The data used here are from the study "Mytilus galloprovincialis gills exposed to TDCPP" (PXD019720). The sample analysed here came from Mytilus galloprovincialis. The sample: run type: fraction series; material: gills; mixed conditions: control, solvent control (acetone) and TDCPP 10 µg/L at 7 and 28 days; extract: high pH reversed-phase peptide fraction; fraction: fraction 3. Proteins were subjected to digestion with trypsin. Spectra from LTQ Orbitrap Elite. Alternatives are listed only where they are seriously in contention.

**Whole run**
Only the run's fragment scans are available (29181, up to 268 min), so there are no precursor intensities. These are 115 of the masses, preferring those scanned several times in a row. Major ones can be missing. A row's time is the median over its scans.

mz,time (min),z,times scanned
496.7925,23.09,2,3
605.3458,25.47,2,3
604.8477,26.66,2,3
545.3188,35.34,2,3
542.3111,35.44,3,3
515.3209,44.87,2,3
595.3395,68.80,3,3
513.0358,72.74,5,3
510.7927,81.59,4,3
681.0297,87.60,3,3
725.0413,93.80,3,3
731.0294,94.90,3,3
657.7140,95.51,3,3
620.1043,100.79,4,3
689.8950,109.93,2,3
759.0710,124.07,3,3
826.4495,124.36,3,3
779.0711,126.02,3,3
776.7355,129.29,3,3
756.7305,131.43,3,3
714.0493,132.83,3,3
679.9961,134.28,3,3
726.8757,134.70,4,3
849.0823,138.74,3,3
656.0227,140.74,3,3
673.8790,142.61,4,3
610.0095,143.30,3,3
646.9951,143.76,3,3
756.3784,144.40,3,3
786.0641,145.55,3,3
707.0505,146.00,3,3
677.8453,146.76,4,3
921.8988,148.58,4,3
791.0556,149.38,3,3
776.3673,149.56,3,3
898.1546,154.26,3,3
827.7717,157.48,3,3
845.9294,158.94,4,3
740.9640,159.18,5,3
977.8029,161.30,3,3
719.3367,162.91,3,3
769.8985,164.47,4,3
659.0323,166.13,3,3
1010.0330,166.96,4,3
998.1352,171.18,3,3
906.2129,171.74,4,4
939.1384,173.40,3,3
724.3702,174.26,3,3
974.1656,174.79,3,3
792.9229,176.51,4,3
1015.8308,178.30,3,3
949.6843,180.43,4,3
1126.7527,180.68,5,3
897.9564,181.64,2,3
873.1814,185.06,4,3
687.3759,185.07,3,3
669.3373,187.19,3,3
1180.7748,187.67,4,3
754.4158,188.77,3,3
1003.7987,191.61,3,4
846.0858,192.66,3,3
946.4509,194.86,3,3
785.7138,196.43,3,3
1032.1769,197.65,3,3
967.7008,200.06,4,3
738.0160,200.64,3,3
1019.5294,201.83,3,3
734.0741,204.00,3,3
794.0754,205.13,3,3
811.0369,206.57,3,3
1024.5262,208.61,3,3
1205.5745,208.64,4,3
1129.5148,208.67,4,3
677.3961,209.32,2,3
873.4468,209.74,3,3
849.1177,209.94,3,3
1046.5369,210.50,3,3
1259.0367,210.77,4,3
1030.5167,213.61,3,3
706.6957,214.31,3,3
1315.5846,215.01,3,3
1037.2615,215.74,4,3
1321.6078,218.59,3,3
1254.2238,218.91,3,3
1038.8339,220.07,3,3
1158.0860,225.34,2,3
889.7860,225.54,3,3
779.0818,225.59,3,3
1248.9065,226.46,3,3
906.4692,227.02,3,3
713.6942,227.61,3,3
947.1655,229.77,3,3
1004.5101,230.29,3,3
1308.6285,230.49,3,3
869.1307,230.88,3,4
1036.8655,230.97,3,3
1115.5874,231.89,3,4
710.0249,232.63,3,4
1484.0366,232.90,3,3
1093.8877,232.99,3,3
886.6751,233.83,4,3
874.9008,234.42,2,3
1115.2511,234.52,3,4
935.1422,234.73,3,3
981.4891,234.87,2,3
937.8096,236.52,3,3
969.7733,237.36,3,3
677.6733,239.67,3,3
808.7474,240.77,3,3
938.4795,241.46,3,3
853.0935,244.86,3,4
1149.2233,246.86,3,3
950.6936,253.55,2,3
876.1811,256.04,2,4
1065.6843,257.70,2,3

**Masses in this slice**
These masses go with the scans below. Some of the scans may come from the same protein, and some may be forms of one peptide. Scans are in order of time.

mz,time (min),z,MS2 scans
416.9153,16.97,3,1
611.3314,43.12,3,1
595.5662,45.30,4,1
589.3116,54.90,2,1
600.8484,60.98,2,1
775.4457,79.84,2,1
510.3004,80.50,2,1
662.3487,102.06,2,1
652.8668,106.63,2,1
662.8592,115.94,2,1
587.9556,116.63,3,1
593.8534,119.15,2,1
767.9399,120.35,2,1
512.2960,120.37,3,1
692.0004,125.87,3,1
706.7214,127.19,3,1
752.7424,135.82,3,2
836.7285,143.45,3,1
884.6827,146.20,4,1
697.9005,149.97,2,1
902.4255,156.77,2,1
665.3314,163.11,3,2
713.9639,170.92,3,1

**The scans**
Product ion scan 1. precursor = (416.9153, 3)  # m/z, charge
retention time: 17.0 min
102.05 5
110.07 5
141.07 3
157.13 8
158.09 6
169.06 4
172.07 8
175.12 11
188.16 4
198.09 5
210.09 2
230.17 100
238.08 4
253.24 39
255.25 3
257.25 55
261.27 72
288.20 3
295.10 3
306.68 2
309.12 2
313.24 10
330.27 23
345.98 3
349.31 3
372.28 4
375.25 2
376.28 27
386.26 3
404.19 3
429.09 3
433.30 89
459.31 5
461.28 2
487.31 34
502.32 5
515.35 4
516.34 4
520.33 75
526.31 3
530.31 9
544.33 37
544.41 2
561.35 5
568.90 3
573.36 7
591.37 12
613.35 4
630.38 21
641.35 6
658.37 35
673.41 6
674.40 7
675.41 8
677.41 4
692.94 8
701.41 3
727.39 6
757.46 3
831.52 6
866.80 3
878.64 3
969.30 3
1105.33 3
Shortlist: {"K[TMT6plex]EGNASGK[TMT6plex]": "90%"}
Protein: Elongation factor 1-alpha (EF1-alpha, Q6BD10)
Matched peaks:
102.05  immonium E
172.07  int. GN
230.17  whole tag
330.27  a1
376.28  y1
433.30  y2
459.31  a2
487.31  b2
502.32  y3-H2O
516.34  a3
520.33  y3
526.31  b3-H2O
544.33  b3
573.36  y4-H2O
591.37  y4
630.38  a4
641.35  b4-NH3
658.37  b4

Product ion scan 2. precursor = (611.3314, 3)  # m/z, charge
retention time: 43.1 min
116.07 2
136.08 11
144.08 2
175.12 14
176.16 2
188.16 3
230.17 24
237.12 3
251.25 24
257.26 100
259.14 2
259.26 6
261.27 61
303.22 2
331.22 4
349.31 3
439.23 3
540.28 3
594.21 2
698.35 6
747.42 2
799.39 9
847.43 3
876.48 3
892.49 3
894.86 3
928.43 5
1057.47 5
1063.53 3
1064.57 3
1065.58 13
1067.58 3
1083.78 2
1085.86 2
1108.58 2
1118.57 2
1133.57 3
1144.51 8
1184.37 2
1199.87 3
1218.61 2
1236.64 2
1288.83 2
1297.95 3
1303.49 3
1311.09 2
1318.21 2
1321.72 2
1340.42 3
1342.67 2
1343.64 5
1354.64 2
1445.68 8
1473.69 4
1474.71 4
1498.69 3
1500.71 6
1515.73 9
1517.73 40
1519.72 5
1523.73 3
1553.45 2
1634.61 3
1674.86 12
Shortlist: {"[TMT6plex]-TK[TMT6plex]SEETGTTYTR": "99%"}
Protein: Short-chain collagen C4-like (MGAL_10B064882, A0A8B6DAM8)
Matched peaks:
136.08  immonium Y
175.12  y1
230.17  whole tag
259.14  y2-NH3
303.22  a1
331.22  b1
439.23  y3
540.28  y4
698.35  y6
799.39  y7
928.43  y8
1057.47  y9
1144.51  y10

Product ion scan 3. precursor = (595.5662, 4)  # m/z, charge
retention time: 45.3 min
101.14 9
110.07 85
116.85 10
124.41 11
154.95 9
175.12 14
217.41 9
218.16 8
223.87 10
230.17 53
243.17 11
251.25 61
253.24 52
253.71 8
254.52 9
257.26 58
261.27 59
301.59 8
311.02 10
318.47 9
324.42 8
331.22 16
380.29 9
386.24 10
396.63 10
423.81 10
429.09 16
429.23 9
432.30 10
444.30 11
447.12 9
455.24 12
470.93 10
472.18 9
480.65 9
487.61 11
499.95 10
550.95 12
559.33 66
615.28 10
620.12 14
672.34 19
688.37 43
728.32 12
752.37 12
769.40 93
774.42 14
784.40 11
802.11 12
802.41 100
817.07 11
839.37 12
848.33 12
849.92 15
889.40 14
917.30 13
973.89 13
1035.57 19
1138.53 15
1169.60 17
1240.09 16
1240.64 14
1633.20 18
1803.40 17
Shortlist: {"[TMT6plex]-TLDENHNAEK[TMT6plex]PPNQSAR": "99%"}
Protein: F-box protein 20 (MGAL_10B014322, A0A8B6FPV5)
Matched peaks:
110.07  immonium H
175.12  y1
230.17  whole tag
331.22  b1
444.30  b2
559.33  b3
672.34  y6
688.37  b4
752.37  y7-NH3
769.40  y7
774.42  a5
784.40  b5-H2O
802.41  b5

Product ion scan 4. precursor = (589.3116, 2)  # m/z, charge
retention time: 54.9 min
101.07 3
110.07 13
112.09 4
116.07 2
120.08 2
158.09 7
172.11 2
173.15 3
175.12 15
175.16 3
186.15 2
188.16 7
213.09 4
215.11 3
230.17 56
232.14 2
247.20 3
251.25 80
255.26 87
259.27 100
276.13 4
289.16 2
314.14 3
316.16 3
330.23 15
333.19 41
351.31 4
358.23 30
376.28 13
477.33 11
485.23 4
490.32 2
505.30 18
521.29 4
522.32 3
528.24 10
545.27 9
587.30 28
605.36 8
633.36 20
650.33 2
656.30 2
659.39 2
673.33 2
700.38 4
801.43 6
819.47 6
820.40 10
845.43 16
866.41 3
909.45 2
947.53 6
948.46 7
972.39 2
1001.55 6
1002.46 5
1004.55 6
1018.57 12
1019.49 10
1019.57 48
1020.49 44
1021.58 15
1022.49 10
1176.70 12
Shortlist: {"[TMT6plex]-QFQPDTGR": "99%"}
Protein: Pyruvate carboxylase (MGAL_10B012216, A0A8B6G4A3)
Matched peaks:
101.07  immonium Q
112.09  immonium R-NH3
120.08  immonium F
158.09  y1-NH3
175.12  y1
215.11  y2-NH3
230.17  whole tag
232.14  y2
314.14  int. PDT
316.16  y3-NH3
330.23  a1
333.19  y3
358.23  b1
505.30  b2
528.24  y5-NH3
545.27  y5
605.36  a3
633.36  b3
656.30  y6-NH3
673.33  y6
820.40  y7
845.43  b5

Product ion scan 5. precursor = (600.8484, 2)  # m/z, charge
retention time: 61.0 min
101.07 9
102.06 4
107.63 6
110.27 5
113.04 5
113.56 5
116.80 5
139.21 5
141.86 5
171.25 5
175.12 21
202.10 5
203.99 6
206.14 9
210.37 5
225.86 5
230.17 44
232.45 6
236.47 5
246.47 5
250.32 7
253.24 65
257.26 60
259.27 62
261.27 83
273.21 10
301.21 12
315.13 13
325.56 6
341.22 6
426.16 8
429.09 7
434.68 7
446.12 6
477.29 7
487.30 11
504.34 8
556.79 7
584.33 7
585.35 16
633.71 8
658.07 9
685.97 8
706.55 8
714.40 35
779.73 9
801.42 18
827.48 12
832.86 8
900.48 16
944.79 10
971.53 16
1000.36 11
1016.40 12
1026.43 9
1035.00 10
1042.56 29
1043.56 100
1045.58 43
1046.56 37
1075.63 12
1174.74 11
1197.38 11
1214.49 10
Shortlist: {"[TMT6plex]-AVGQELQAR": "90%"}
Protein: Carboxypeptidase PM20D1 (MGAL_10B025421, A0A8B6H5C0)
Matched peaks:
101.07  immonium Q
102.06  immonium E
175.12  y1
230.17  whole tag
273.21  a1
301.21  b1
487.30  y4
585.35  b4
714.40  b5
801.42  y7
827.48  b6
900.48  y8

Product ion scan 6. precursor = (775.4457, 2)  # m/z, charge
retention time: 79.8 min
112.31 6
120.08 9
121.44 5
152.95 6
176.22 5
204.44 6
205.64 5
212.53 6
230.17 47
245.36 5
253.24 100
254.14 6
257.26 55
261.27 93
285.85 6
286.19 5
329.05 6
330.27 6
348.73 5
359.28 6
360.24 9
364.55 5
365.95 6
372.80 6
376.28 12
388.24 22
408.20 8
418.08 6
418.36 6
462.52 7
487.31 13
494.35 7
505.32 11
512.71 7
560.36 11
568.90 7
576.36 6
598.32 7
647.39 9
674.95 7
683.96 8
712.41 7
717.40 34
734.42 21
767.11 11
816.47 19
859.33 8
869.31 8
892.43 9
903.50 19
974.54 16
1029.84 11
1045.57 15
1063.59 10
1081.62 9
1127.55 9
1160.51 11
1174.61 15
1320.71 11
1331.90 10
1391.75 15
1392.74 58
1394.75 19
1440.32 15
Shortlist: {"[TMT6plex]-GTVTEVSAAEK[TMT6plex]": "99%"}
Protein: Xaa-Pro aminopeptidase (MGAL_10B073646, A0A8B6FBV0)
Matched peaks:
230.17  whole tag
360.24  a2
376.28  y1
388.24  b2
487.31  b3
505.32  y2
576.36  y3
647.39  y4
717.40  b5
734.42  y5
816.47  b6
903.50  b7
974.54  b8
1045.57  b9
1063.59  y8
1174.61  b10

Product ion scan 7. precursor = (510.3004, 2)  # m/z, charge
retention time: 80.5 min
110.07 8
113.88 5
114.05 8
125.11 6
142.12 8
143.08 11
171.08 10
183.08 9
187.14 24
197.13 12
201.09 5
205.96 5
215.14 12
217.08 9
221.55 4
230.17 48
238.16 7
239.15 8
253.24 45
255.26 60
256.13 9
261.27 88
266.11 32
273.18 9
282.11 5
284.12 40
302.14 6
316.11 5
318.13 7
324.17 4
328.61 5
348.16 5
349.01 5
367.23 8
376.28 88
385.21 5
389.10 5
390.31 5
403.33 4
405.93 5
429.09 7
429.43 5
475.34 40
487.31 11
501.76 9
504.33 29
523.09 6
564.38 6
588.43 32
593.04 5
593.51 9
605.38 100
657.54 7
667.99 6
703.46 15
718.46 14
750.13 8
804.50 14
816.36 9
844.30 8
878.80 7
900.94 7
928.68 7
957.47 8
Shortlist: {"[Acetyl]-ASTITQK[TMT6plex]": "99%"}
Protein: RRM domain-containing protein (MGAL_10B021786, A0A8B6DGQ5)
Matched peaks:
114.05  b1
183.08  b2-H2O
201.09  b2
230.17  whole tag
284.12  b3-H2O
302.14  b3
376.28  y1
487.31  y2-NH3
504.33  y2
605.38  y3
718.46  y4

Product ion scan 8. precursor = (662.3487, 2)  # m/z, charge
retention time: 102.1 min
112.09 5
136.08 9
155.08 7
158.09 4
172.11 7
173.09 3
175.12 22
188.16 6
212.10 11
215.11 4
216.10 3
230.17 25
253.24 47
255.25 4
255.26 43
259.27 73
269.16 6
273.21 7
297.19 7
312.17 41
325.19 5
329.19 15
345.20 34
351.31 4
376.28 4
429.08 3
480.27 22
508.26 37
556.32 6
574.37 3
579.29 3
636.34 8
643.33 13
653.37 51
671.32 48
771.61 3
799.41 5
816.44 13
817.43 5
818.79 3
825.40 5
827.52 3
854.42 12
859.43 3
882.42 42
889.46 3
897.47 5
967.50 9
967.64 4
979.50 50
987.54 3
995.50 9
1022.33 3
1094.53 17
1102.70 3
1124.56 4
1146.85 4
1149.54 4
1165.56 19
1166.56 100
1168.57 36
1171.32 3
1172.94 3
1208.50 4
Shortlist: {"[TMT6plex]-DYYPGGLPGR": "99%"}
Protein: Fibrillin 1 (MGAL_10B019865, A0A8B6FAX5)
Matched peaks:
112.09  immonium R-NH3
136.08  immonium Y
155.08  int. PG
158.09  y1-NH3
175.12  y1
212.10  int. PGG
215.11  y2-NH3
230.17  whole tag
312.17  y3-NH3
325.19  int. PGGL
329.19  y3
345.20  b1
480.27  a2
508.26  b2
556.32  y6
636.34  y7-NH3
643.33  a3
653.37  y7
671.32  b3
799.41  y8-NH3
816.44  y8
825.40  b5
854.42  a6
882.42  b6
967.50  a7
979.50  y9
995.50  b7

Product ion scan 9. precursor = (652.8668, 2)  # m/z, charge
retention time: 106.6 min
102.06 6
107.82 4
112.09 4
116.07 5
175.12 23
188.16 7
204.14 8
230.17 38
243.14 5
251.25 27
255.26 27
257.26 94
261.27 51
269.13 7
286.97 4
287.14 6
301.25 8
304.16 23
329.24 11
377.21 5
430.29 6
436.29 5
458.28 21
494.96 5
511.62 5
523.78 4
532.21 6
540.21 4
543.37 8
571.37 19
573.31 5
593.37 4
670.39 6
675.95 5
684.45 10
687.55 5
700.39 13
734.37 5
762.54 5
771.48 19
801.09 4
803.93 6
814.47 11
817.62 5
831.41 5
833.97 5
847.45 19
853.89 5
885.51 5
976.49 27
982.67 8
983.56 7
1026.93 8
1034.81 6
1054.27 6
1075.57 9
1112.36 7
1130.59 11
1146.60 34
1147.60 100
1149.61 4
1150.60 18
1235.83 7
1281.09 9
Shortlist: {"[TMT6plex]-VEIITETDR": "95%"}
Protein: Exonuclease 3'-5' domain-containing protein 1 (MGAL_10B046165, A0A8B6GUT5)
Matched peaks:
102.06  immonium E
112.09  immonium R-NH3
175.12  y1
230.17  whole tag
301.25  a1
329.24  b1
430.29  a2
458.28  b2
543.37  a3
571.37  b3
684.45  b4
734.37  y6
847.45  y7
976.49  y8

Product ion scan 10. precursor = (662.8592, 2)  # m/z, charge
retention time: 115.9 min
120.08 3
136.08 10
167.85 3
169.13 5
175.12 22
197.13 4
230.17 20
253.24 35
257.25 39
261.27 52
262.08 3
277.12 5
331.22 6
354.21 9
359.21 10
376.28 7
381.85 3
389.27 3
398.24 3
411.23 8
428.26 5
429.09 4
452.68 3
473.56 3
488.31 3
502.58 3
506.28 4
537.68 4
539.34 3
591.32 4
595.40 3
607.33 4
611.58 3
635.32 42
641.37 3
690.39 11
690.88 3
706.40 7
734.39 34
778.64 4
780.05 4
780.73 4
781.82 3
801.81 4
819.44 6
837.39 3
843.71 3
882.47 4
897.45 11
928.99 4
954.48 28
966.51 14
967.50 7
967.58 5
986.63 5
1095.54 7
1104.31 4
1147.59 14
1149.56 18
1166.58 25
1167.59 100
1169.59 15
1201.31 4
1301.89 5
Shortlist: {"[TMT6plex]-EFEVYGPVR": "99%"}
Protein: U1 small nuclear ribonucleoprotein 70 kDa (MGAL_10B040746, A0A8B6CQK7)
Matched peaks:
120.08  immonium F
136.08  immonium Y
175.12  y1
230.17  whole tag
331.22  a1
354.21  y3-NH3
359.21  b1
411.23  y4-NH3
428.26  y4
506.28  b2
591.32  y5
607.33  a3
635.32  b3
690.39  y6
706.40  a4
734.39  b4
819.44  y7
897.45  b5
954.48  b6
966.51  y8

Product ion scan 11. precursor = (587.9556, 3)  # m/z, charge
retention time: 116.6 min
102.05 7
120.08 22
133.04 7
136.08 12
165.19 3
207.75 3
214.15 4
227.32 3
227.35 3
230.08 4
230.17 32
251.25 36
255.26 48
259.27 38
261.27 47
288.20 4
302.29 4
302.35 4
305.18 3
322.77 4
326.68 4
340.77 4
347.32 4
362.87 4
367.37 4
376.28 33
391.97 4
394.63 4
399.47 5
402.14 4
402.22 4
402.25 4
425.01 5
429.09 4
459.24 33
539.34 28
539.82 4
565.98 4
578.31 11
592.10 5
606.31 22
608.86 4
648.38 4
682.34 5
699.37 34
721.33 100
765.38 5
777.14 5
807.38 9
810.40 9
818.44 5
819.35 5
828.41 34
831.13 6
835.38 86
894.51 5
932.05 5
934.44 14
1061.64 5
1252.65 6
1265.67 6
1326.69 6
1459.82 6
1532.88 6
Shortlist: {"[TMT6plex]-DGGFDNVEC[Carbamidomethyl]YK[TMT6plex]": "99%"}
Protein: Cellular nucleic acid-binding protein (MGAL_10B003447, A0A8B6EM47)
Matched peaks:
102.05  immonium E
120.08  immonium F
133.04  immonium C(cam)
136.08  immonium Y
230.08  int. DN
230.17  whole tag
376.28  y1
402.22  b2
459.24  b3
539.34  y2
578.31  a4
606.31  b4
682.34  y3-NH3
699.37  y3
721.33  b5
807.38  a6
810.40  y4-H2O
828.41  y4
835.38  b6
934.44  b7

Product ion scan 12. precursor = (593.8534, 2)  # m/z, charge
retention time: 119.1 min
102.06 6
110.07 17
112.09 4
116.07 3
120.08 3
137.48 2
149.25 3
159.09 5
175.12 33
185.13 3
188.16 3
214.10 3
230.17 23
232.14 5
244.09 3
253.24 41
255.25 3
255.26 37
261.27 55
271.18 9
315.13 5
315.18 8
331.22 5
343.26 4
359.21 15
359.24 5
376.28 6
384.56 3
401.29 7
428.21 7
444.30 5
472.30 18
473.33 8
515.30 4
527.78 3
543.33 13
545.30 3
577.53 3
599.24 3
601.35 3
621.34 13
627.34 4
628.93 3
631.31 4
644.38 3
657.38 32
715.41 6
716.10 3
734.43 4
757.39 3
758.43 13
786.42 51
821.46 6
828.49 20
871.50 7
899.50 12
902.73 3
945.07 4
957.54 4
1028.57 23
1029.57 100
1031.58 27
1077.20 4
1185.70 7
Shortlist: {"[TMT6plex]-ELANELLR": "99%"}
Protein: Dynein axonemal heavy chain 7 (MGAL_10B016039, A0A8B6FCI2)
Matched peaks:
102.06  immonium E
112.09  immonium R-NH3
175.12  y1
230.17  whole tag
271.18  y2-NH3
315.13  int. ANE
331.22  a1
359.21  b1
401.29  y3
428.21  int. LANE
444.30  a2
472.30  b2
543.33  b3
627.34  y5-NH3
644.38  y5
657.38  b4
715.41  y6
758.43  a5
786.42  b5
828.49  y7
899.50  b6

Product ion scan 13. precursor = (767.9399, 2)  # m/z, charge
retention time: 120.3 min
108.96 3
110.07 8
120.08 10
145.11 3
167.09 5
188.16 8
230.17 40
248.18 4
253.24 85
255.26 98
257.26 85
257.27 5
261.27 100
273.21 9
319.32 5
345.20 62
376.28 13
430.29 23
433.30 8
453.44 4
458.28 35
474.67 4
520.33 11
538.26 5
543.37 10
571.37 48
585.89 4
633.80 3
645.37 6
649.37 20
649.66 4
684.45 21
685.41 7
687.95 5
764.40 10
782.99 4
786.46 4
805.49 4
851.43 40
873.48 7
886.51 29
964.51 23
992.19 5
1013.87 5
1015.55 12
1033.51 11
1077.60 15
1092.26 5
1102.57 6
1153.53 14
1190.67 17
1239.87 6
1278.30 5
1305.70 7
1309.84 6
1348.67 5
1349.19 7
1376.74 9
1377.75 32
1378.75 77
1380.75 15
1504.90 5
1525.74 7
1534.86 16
Shortlist: {"[TMT6plex]-DILLSDESGK[TMT6plex]": "99%"}
Protein: Uncharacterized protein (MGAL_10B046562, A0A8B6CGV3)
Matched peaks:
230.17  whole tag
345.20  b1
376.28  y1
430.29  a2
433.30  y2
458.28  b2
520.33  y3
543.37  a3
571.37  b3
649.37  y4
684.45  b4
764.40  y5
851.43  y6
886.51  b6
964.51  y7
1015.55  b7
1077.60  y8
1102.57  b8
1190.67  y9

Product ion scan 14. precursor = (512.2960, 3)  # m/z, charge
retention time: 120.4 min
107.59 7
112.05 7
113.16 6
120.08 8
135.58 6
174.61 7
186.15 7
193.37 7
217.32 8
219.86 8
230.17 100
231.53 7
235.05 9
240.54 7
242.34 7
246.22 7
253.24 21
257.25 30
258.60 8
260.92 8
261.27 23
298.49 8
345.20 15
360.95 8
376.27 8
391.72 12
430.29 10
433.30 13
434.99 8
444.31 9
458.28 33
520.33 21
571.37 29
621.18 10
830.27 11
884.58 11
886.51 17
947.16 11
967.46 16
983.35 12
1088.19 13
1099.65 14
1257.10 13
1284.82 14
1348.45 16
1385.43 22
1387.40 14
Same neutral mass as scan 13, in a different charge state and at about the same time. Recurring here: that scan's b1, b2, b3, b6, y1, y2 and y3.
Shortlist: {"[TMT6plex]-DILLSDESGK[TMT6plex]": "99%"}
Protein: Uncharacterized protein (MGAL_10B046562, A0A8B6CGV3)
Matched peaks:
230.17  whole tag
345.20  b1
376.27  y1
430.29  a2
433.30  y2
458.28  b2
520.33  y3
571.37  b3
886.51  b6

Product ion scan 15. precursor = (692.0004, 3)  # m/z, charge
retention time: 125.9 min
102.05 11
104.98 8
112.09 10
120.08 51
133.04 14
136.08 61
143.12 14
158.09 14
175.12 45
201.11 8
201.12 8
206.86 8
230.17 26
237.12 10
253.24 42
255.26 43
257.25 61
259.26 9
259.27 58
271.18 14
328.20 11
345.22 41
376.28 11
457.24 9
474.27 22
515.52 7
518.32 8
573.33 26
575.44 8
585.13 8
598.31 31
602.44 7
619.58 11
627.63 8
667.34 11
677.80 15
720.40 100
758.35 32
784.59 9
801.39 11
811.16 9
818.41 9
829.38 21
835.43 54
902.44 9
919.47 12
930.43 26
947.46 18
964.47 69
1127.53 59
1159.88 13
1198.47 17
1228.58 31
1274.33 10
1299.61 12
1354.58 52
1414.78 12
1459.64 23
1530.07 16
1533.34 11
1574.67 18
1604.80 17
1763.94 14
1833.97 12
Shortlist: {"[TMT6plex]-NRDC[Carbamidomethyl]ATYEDFVEGLR": "99%"}
Protein: Sulfhydryl light chain (MGAL_10B060016, A0A8B6FY03)
Matched peaks:
102.05  immonium E
112.09  immonium R-NH3
120.08  immonium F
133.04  immonium C(cam)
136.08  immonium Y
158.09  y1-NH3
175.12  y1
230.17  whole tag
271.18  y2-NH3
328.20  y3-NH3
345.22  y3
457.24  y4-NH3
474.27  y4
573.33  y5
598.31  b3-NH3
677.80  b9 2+
720.40  y6
758.35  b4-NH3
818.41  y7-NH3
829.38  b5-NH3
835.43  y7
930.43  b6-NH3
947.46  b6
964.47  y8
1127.53  y9
1228.58  y10
1299.61  y11
1354.58  b9
1459.64  y12
1574.67  y13

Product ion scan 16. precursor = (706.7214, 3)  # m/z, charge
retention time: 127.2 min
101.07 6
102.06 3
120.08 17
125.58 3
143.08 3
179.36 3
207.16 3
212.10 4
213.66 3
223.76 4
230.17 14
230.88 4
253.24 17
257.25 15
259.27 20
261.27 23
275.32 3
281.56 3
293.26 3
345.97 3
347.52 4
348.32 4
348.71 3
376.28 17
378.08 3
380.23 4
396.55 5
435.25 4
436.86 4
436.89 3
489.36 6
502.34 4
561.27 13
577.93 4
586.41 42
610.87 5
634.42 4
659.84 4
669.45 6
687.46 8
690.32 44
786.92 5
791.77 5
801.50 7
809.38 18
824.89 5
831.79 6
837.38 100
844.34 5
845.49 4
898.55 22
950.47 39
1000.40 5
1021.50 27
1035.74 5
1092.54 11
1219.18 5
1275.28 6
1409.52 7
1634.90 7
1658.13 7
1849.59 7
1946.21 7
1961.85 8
Shortlist: {"[TMT6plex]-ESDEFIAAQPNTPIK[TMT6plex]": "99%"}
Protein: threonine--tRNA ligase (MGAL_10B042601, A0A8B6C556)
Matched peaks:
101.07  immonium Q
102.06  immonium E
120.08  immonium F
143.08  int. AA
212.10  int. PN
230.17  whole tag
376.28  y1
489.36  y2
561.27  b3
586.41  y3
669.45  y4-H2O
687.46  y4
690.32  b4
801.50  y5
809.38  a5
837.38  b5
898.55  y6
950.47  b6
1021.50  b7
1092.54  b8

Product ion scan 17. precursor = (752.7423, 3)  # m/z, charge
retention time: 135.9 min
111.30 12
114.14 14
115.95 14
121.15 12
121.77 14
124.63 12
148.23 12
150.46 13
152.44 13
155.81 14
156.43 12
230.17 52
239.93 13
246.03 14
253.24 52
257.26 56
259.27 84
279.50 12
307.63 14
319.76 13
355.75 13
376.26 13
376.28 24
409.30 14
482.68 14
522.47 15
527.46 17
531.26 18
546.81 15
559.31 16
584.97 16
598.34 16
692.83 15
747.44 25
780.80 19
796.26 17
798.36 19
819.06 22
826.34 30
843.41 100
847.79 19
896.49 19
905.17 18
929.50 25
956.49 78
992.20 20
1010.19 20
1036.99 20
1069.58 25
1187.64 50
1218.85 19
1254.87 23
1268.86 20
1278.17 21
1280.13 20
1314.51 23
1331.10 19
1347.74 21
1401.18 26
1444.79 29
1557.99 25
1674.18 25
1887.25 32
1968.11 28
Shortlist: {"[TMT6plex]-DGEGPTGLIPSQQLEEK[TMT6plex]": "90%"}
Protein: MAGUK p55 subfamily member 6 (MGAL_10B005294, A0A8B6DCW7)
Matched peaks:
230.17  whole tag
376.28  y1
531.26  b3
747.44  y4
843.41  b7
956.49  b8
1069.58  b9
1187.64  y8

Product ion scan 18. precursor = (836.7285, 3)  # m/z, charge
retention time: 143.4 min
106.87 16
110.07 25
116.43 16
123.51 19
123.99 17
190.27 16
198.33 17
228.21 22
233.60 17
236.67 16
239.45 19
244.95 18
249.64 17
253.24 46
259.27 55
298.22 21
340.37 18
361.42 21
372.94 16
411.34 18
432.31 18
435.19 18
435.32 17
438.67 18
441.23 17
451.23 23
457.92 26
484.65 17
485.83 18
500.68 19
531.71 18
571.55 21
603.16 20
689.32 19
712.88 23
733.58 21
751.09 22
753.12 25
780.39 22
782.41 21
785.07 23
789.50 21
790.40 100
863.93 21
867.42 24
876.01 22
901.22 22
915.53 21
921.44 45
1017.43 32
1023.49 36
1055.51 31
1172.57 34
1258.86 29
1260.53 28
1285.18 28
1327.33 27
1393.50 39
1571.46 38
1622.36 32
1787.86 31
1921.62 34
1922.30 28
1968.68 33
Shortlist: {"[TMT6plex]-TLC[Carbamidomethyl]EGMTLLNEQGHEDFER": "90%"}
Protein: Dynein axonemal heavy chain 7 (MGAL_10B016039, A0A8B6FCI2)
Matched peaks:
110.07  immonium H
451.23  y3
790.40  b5
921.44  b6
1017.43  y8
1260.53  y10

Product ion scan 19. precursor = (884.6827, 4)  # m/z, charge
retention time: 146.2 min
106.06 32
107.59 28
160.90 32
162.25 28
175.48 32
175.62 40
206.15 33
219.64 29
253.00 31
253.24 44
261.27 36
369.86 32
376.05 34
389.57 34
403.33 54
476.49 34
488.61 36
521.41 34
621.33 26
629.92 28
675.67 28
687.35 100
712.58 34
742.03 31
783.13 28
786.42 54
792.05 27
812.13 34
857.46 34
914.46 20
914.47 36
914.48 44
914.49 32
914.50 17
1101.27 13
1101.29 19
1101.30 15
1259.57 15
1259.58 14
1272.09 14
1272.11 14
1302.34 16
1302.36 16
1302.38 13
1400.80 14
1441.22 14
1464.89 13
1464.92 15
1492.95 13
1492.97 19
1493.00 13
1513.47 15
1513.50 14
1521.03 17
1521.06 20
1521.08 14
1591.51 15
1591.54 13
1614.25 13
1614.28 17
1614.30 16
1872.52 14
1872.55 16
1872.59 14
Shortlist: {"[TMT6plex]-GLDGDVAGPPPAEPEGLDYSRPWHGDFVEAR": "60%", "none of these": "40%"}
Protein: Dynein axonemal heavy chain 7 (MGAL_10B016039, A0A8B6FCI2), if the peptide is right
Matched peaks:
621.33  y5
687.35  b5
786.42  b6
857.46  b7
914.48  b8

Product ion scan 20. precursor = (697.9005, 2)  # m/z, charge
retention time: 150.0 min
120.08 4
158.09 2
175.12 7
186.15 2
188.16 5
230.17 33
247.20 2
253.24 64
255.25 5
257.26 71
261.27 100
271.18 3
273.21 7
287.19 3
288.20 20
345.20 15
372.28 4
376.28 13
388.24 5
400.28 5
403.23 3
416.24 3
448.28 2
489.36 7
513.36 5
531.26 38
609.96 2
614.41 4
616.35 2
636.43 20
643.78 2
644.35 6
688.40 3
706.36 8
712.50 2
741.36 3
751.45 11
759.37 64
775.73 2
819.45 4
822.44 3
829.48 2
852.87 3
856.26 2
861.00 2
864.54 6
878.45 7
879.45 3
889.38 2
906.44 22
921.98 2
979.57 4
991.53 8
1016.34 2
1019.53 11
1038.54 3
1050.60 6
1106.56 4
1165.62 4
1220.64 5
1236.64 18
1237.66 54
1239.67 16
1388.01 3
Shortlist: {"[TMT6plex]-DADLDFLK[TMT6plex]": "99%"}
Protein: MAGUK p55 subfamily member 6 (MGAL_10B005294, A0A8B6DCW7)
Matched peaks:
120.08  immonium F
230.17  whole tag
345.20  b1
376.28  y1
388.24  a2
416.24  b2
489.36  y2
531.26  b3
616.35  a4
636.43  y3
644.35  b4
741.36  b5-H2O
751.45  y4
759.37  b5
864.54  y5
906.44  b6
979.57  y6
1019.53  b7
1050.60  y7
Looks chimeric with: [TMT6plex]-GLITFDDDLR/2 at m/z 697.38, with y1 175.12, y2 288.20, b2 400.28, y3 403.23, b3 513.36, b4 614.41, b7 991.53, b8 1106.56

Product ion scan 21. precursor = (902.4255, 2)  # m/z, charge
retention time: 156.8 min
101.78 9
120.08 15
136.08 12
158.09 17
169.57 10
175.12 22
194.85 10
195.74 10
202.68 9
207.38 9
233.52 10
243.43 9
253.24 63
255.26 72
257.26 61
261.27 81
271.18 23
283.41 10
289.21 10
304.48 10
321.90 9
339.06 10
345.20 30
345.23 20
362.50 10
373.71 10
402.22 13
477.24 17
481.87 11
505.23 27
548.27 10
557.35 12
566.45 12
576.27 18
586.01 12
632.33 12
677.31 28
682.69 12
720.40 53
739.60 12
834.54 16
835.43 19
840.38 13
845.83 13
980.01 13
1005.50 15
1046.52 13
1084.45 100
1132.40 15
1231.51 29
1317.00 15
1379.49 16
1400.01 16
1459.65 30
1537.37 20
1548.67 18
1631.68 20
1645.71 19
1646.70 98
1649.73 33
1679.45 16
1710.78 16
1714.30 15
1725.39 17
Relative to scan 15, the neutral mass is about 270.14 Da lighter. Shared peaks include that scan's y1, y3, y6 and y7. Moved by the same mass: scan 15's b6 to 677.31 (b4 here), b9 to 1084.45 (b7 here).
Shortlist: {"[TMT6plex]-DC[Carbamidomethyl]ATYEDFVEGLR": "99%"}
Protein: Sulfhydryl light chain (MGAL_10B060016, A0A8B6FY03)
Matched peaks:
120.08  immonium F
136.08  immonium Y
158.09  y1-NH3
175.12  y1
271.18  y2-NH3
345.20  b1
345.23  y3
477.24  a2
505.23  b2
548.27  a3
576.27  b3
677.31  b4
720.40  y6
835.43  y7
840.38  b5
1084.45  b7
1231.51  b8
1459.65  b10

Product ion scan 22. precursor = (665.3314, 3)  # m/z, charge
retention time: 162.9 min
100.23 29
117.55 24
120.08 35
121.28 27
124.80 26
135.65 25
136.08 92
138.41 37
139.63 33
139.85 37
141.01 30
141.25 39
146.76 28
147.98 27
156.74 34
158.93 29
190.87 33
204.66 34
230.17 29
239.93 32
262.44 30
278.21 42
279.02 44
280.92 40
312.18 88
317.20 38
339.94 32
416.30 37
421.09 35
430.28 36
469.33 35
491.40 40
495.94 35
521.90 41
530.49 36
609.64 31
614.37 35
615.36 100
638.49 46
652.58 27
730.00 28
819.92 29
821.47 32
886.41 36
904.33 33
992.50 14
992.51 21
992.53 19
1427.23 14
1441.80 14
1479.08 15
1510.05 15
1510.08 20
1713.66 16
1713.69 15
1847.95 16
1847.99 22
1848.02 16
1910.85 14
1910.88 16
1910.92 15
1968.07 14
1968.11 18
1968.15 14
Shortlist: {"[TMT6plex]-SINAYVDLFDEADHR": "35%", "none of these": "65%"}
Protein: Dynein axonemal heavy chain 7 (MGAL_10B016039, A0A8B6FCI2), if the peptide is right
Matched peaks:
120.08  immonium F
136.08  immonium Y
230.17  whole tag
312.18  y2
317.20  b1
430.28  b2
615.36  b4
992.53  b7

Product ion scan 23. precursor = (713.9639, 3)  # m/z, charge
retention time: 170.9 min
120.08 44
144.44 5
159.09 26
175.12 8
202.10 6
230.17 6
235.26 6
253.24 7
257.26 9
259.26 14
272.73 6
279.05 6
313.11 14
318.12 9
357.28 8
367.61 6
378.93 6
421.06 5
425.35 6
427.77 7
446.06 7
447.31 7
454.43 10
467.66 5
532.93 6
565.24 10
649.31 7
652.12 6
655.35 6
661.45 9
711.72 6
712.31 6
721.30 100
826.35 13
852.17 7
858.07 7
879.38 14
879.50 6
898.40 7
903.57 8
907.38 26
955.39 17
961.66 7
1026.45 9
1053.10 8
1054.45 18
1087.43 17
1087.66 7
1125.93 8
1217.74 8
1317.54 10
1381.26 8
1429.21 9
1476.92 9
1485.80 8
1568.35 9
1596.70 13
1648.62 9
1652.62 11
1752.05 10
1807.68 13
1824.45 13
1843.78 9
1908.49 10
Shortlist: {"[TMT6plex]-ESC[Carbamidomethyl]DWFMENFETC[Carbamidomethyl]R": "99%"}
Protein: GDP-L-fucose synthase (MGAL_10B027456, A0A8B6CCQ1)
Matched peaks:
120.08  immonium F
159.09  immonium W
175.12  y1
230.17  whole tag
318.12  y2-NH3
565.24  y4
712.31  y5
721.30  b4
826.35  y6
879.38  a5
907.38  b5
955.39  y7
1054.45  b6

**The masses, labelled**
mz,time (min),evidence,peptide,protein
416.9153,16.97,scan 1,K[TMT6plex]EGNASGK[TMT6plex],EF1-alpha
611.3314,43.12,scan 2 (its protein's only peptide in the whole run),[TMT6plex]-TK[TMT6plex]SEETGTTYTR,Short-chain collagen C4-like (A0A8B6DAM8) (rests on one peptide)
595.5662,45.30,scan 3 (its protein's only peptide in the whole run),[TMT6plex]-TLDENHNAEK[TMT6plex]PPNQSAR,F-box protein 20 (A0A8B6FPV5) (rests on one peptide)
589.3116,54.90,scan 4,[TMT6plex]-QFQPDTGR,Pyruvate carboxylase (A0A8B6G4A3)
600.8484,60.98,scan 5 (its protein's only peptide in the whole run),[TMT6plex]-AVGQELQAR,Carboxypeptidase PM20D1 (A0A8B6H5C0) (rests on one peptide)
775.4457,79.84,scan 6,[TMT6plex]-GTVTEVSAAEK[TMT6plex],Xaa-Pro aminopeptidase (A0A8B6FBV0)
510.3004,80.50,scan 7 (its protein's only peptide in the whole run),[Acetyl]-ASTITQK[TMT6plex],RRM domain-containing protein (A0A8B6DGQ5) (rests on one peptide)
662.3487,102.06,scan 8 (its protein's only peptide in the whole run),[TMT6plex]-DYYPGGLPGR,Fibrillin 1 (A0A8B6FAX5) (rests on one peptide)
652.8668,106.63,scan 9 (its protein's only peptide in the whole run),[TMT6plex]-VEIITETDR,Exonuclease 3'-5' domain-containing protein 1 (A0A8B6GUT5) (rests on one peptide)
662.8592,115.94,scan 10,[TMT6plex]-EFEVYGPVR,U1 small nuclear ribonucleoprotein 70 kDa (A0A8B6CQK7)
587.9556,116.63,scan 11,[TMT6plex]-DGGFDNVEC[Carbamidomethyl]YK[TMT6plex],Cellular nucleic acid-binding protein (A0A8B6EM47)
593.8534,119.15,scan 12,[TMT6plex]-ELANELLR,Dynein axonemal heavy chain 7 (A0A8B6FCI2)
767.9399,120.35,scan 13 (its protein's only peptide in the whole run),[TMT6plex]-DILLSDESGK[TMT6plex],Uncharacterized protein (A0A8B6CGV3) (rests on one peptide)
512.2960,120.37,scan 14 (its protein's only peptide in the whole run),[TMT6plex]-DILLSDESGK[TMT6plex],Uncharacterized protein (A0A8B6CGV3) (rests on one peptide)
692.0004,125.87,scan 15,[TMT6plex]-NRDC[Carbamidomethyl]ATYEDFVEGLR,Sulfhydryl light chain (A0A8B6FY03)
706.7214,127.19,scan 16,[TMT6plex]-ESDEFIAAQPNTPIK[TMT6plex],threonine--tRNA ligase (A0A8B6C556)
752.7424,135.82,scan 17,[TMT6plex]-DGEGPTGLIPSQQLEEK[TMT6plex],MAGUK p55 subfamily member 6 (A0A8B6DCW7)
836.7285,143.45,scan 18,[TMT6plex]-TLC[Carbamidomethyl]EGMTLLNEQGHEDFER,Dynein axonemal heavy chain 7 (A0A8B6FCI2)
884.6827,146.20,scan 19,[TMT6plex]-GLDGDVAGPPPAEPEGLDYSRPWHGDFVEAR (uncertain),"Dynein axonemal heavy chain 7 (A0A8B6FCI2), if the peptide is right"
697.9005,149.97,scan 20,[TMT6plex]-DADLDFLK[TMT6plex],MAGUK p55 subfamily member 6 (A0A8B6DCW7)
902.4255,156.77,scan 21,[TMT6plex]-DC[Carbamidomethyl]ATYEDFVEGLR,Sulfhydryl light chain (A0A8B6FY03)
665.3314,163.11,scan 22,[TMT6plex]-SINAYVDLFDEADHR (only a guess),"Dynein axonemal heavy chain 7 (A0A8B6FCI2), if the peptide is right"
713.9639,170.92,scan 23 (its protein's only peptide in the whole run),[TMT6plex]-ESC[Carbamidomethyl]DWFMENFETC[Carbamidomethyl]R,GDP-L-fucose synthase (A0A8B6CCQ1) (rests on one peptide)

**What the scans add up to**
- Scans 12 and 18: 2 peptides of Dynein axonemal heavy chain 7 (MGAL_10B016039, A0A8B6FCI2). These scans cover residues 513-520 and 1608-1626 of its 4006 residues. Scans 19 and 22 may belong here too.
- Scans 15 and 21: 2 peptides of Sulfhydryl light chain (MGAL_10B060016, A0A8B6FY03). These scans cover residues 77-91 of its 148 residues.
- Scans 17 and 20: 2 peptides of MAGUK p55 subfamily member 6 (MGAL_10B005294, A0A8B6DCW7). These scans cover residues 34-41 and 284-300 of its 569 residues.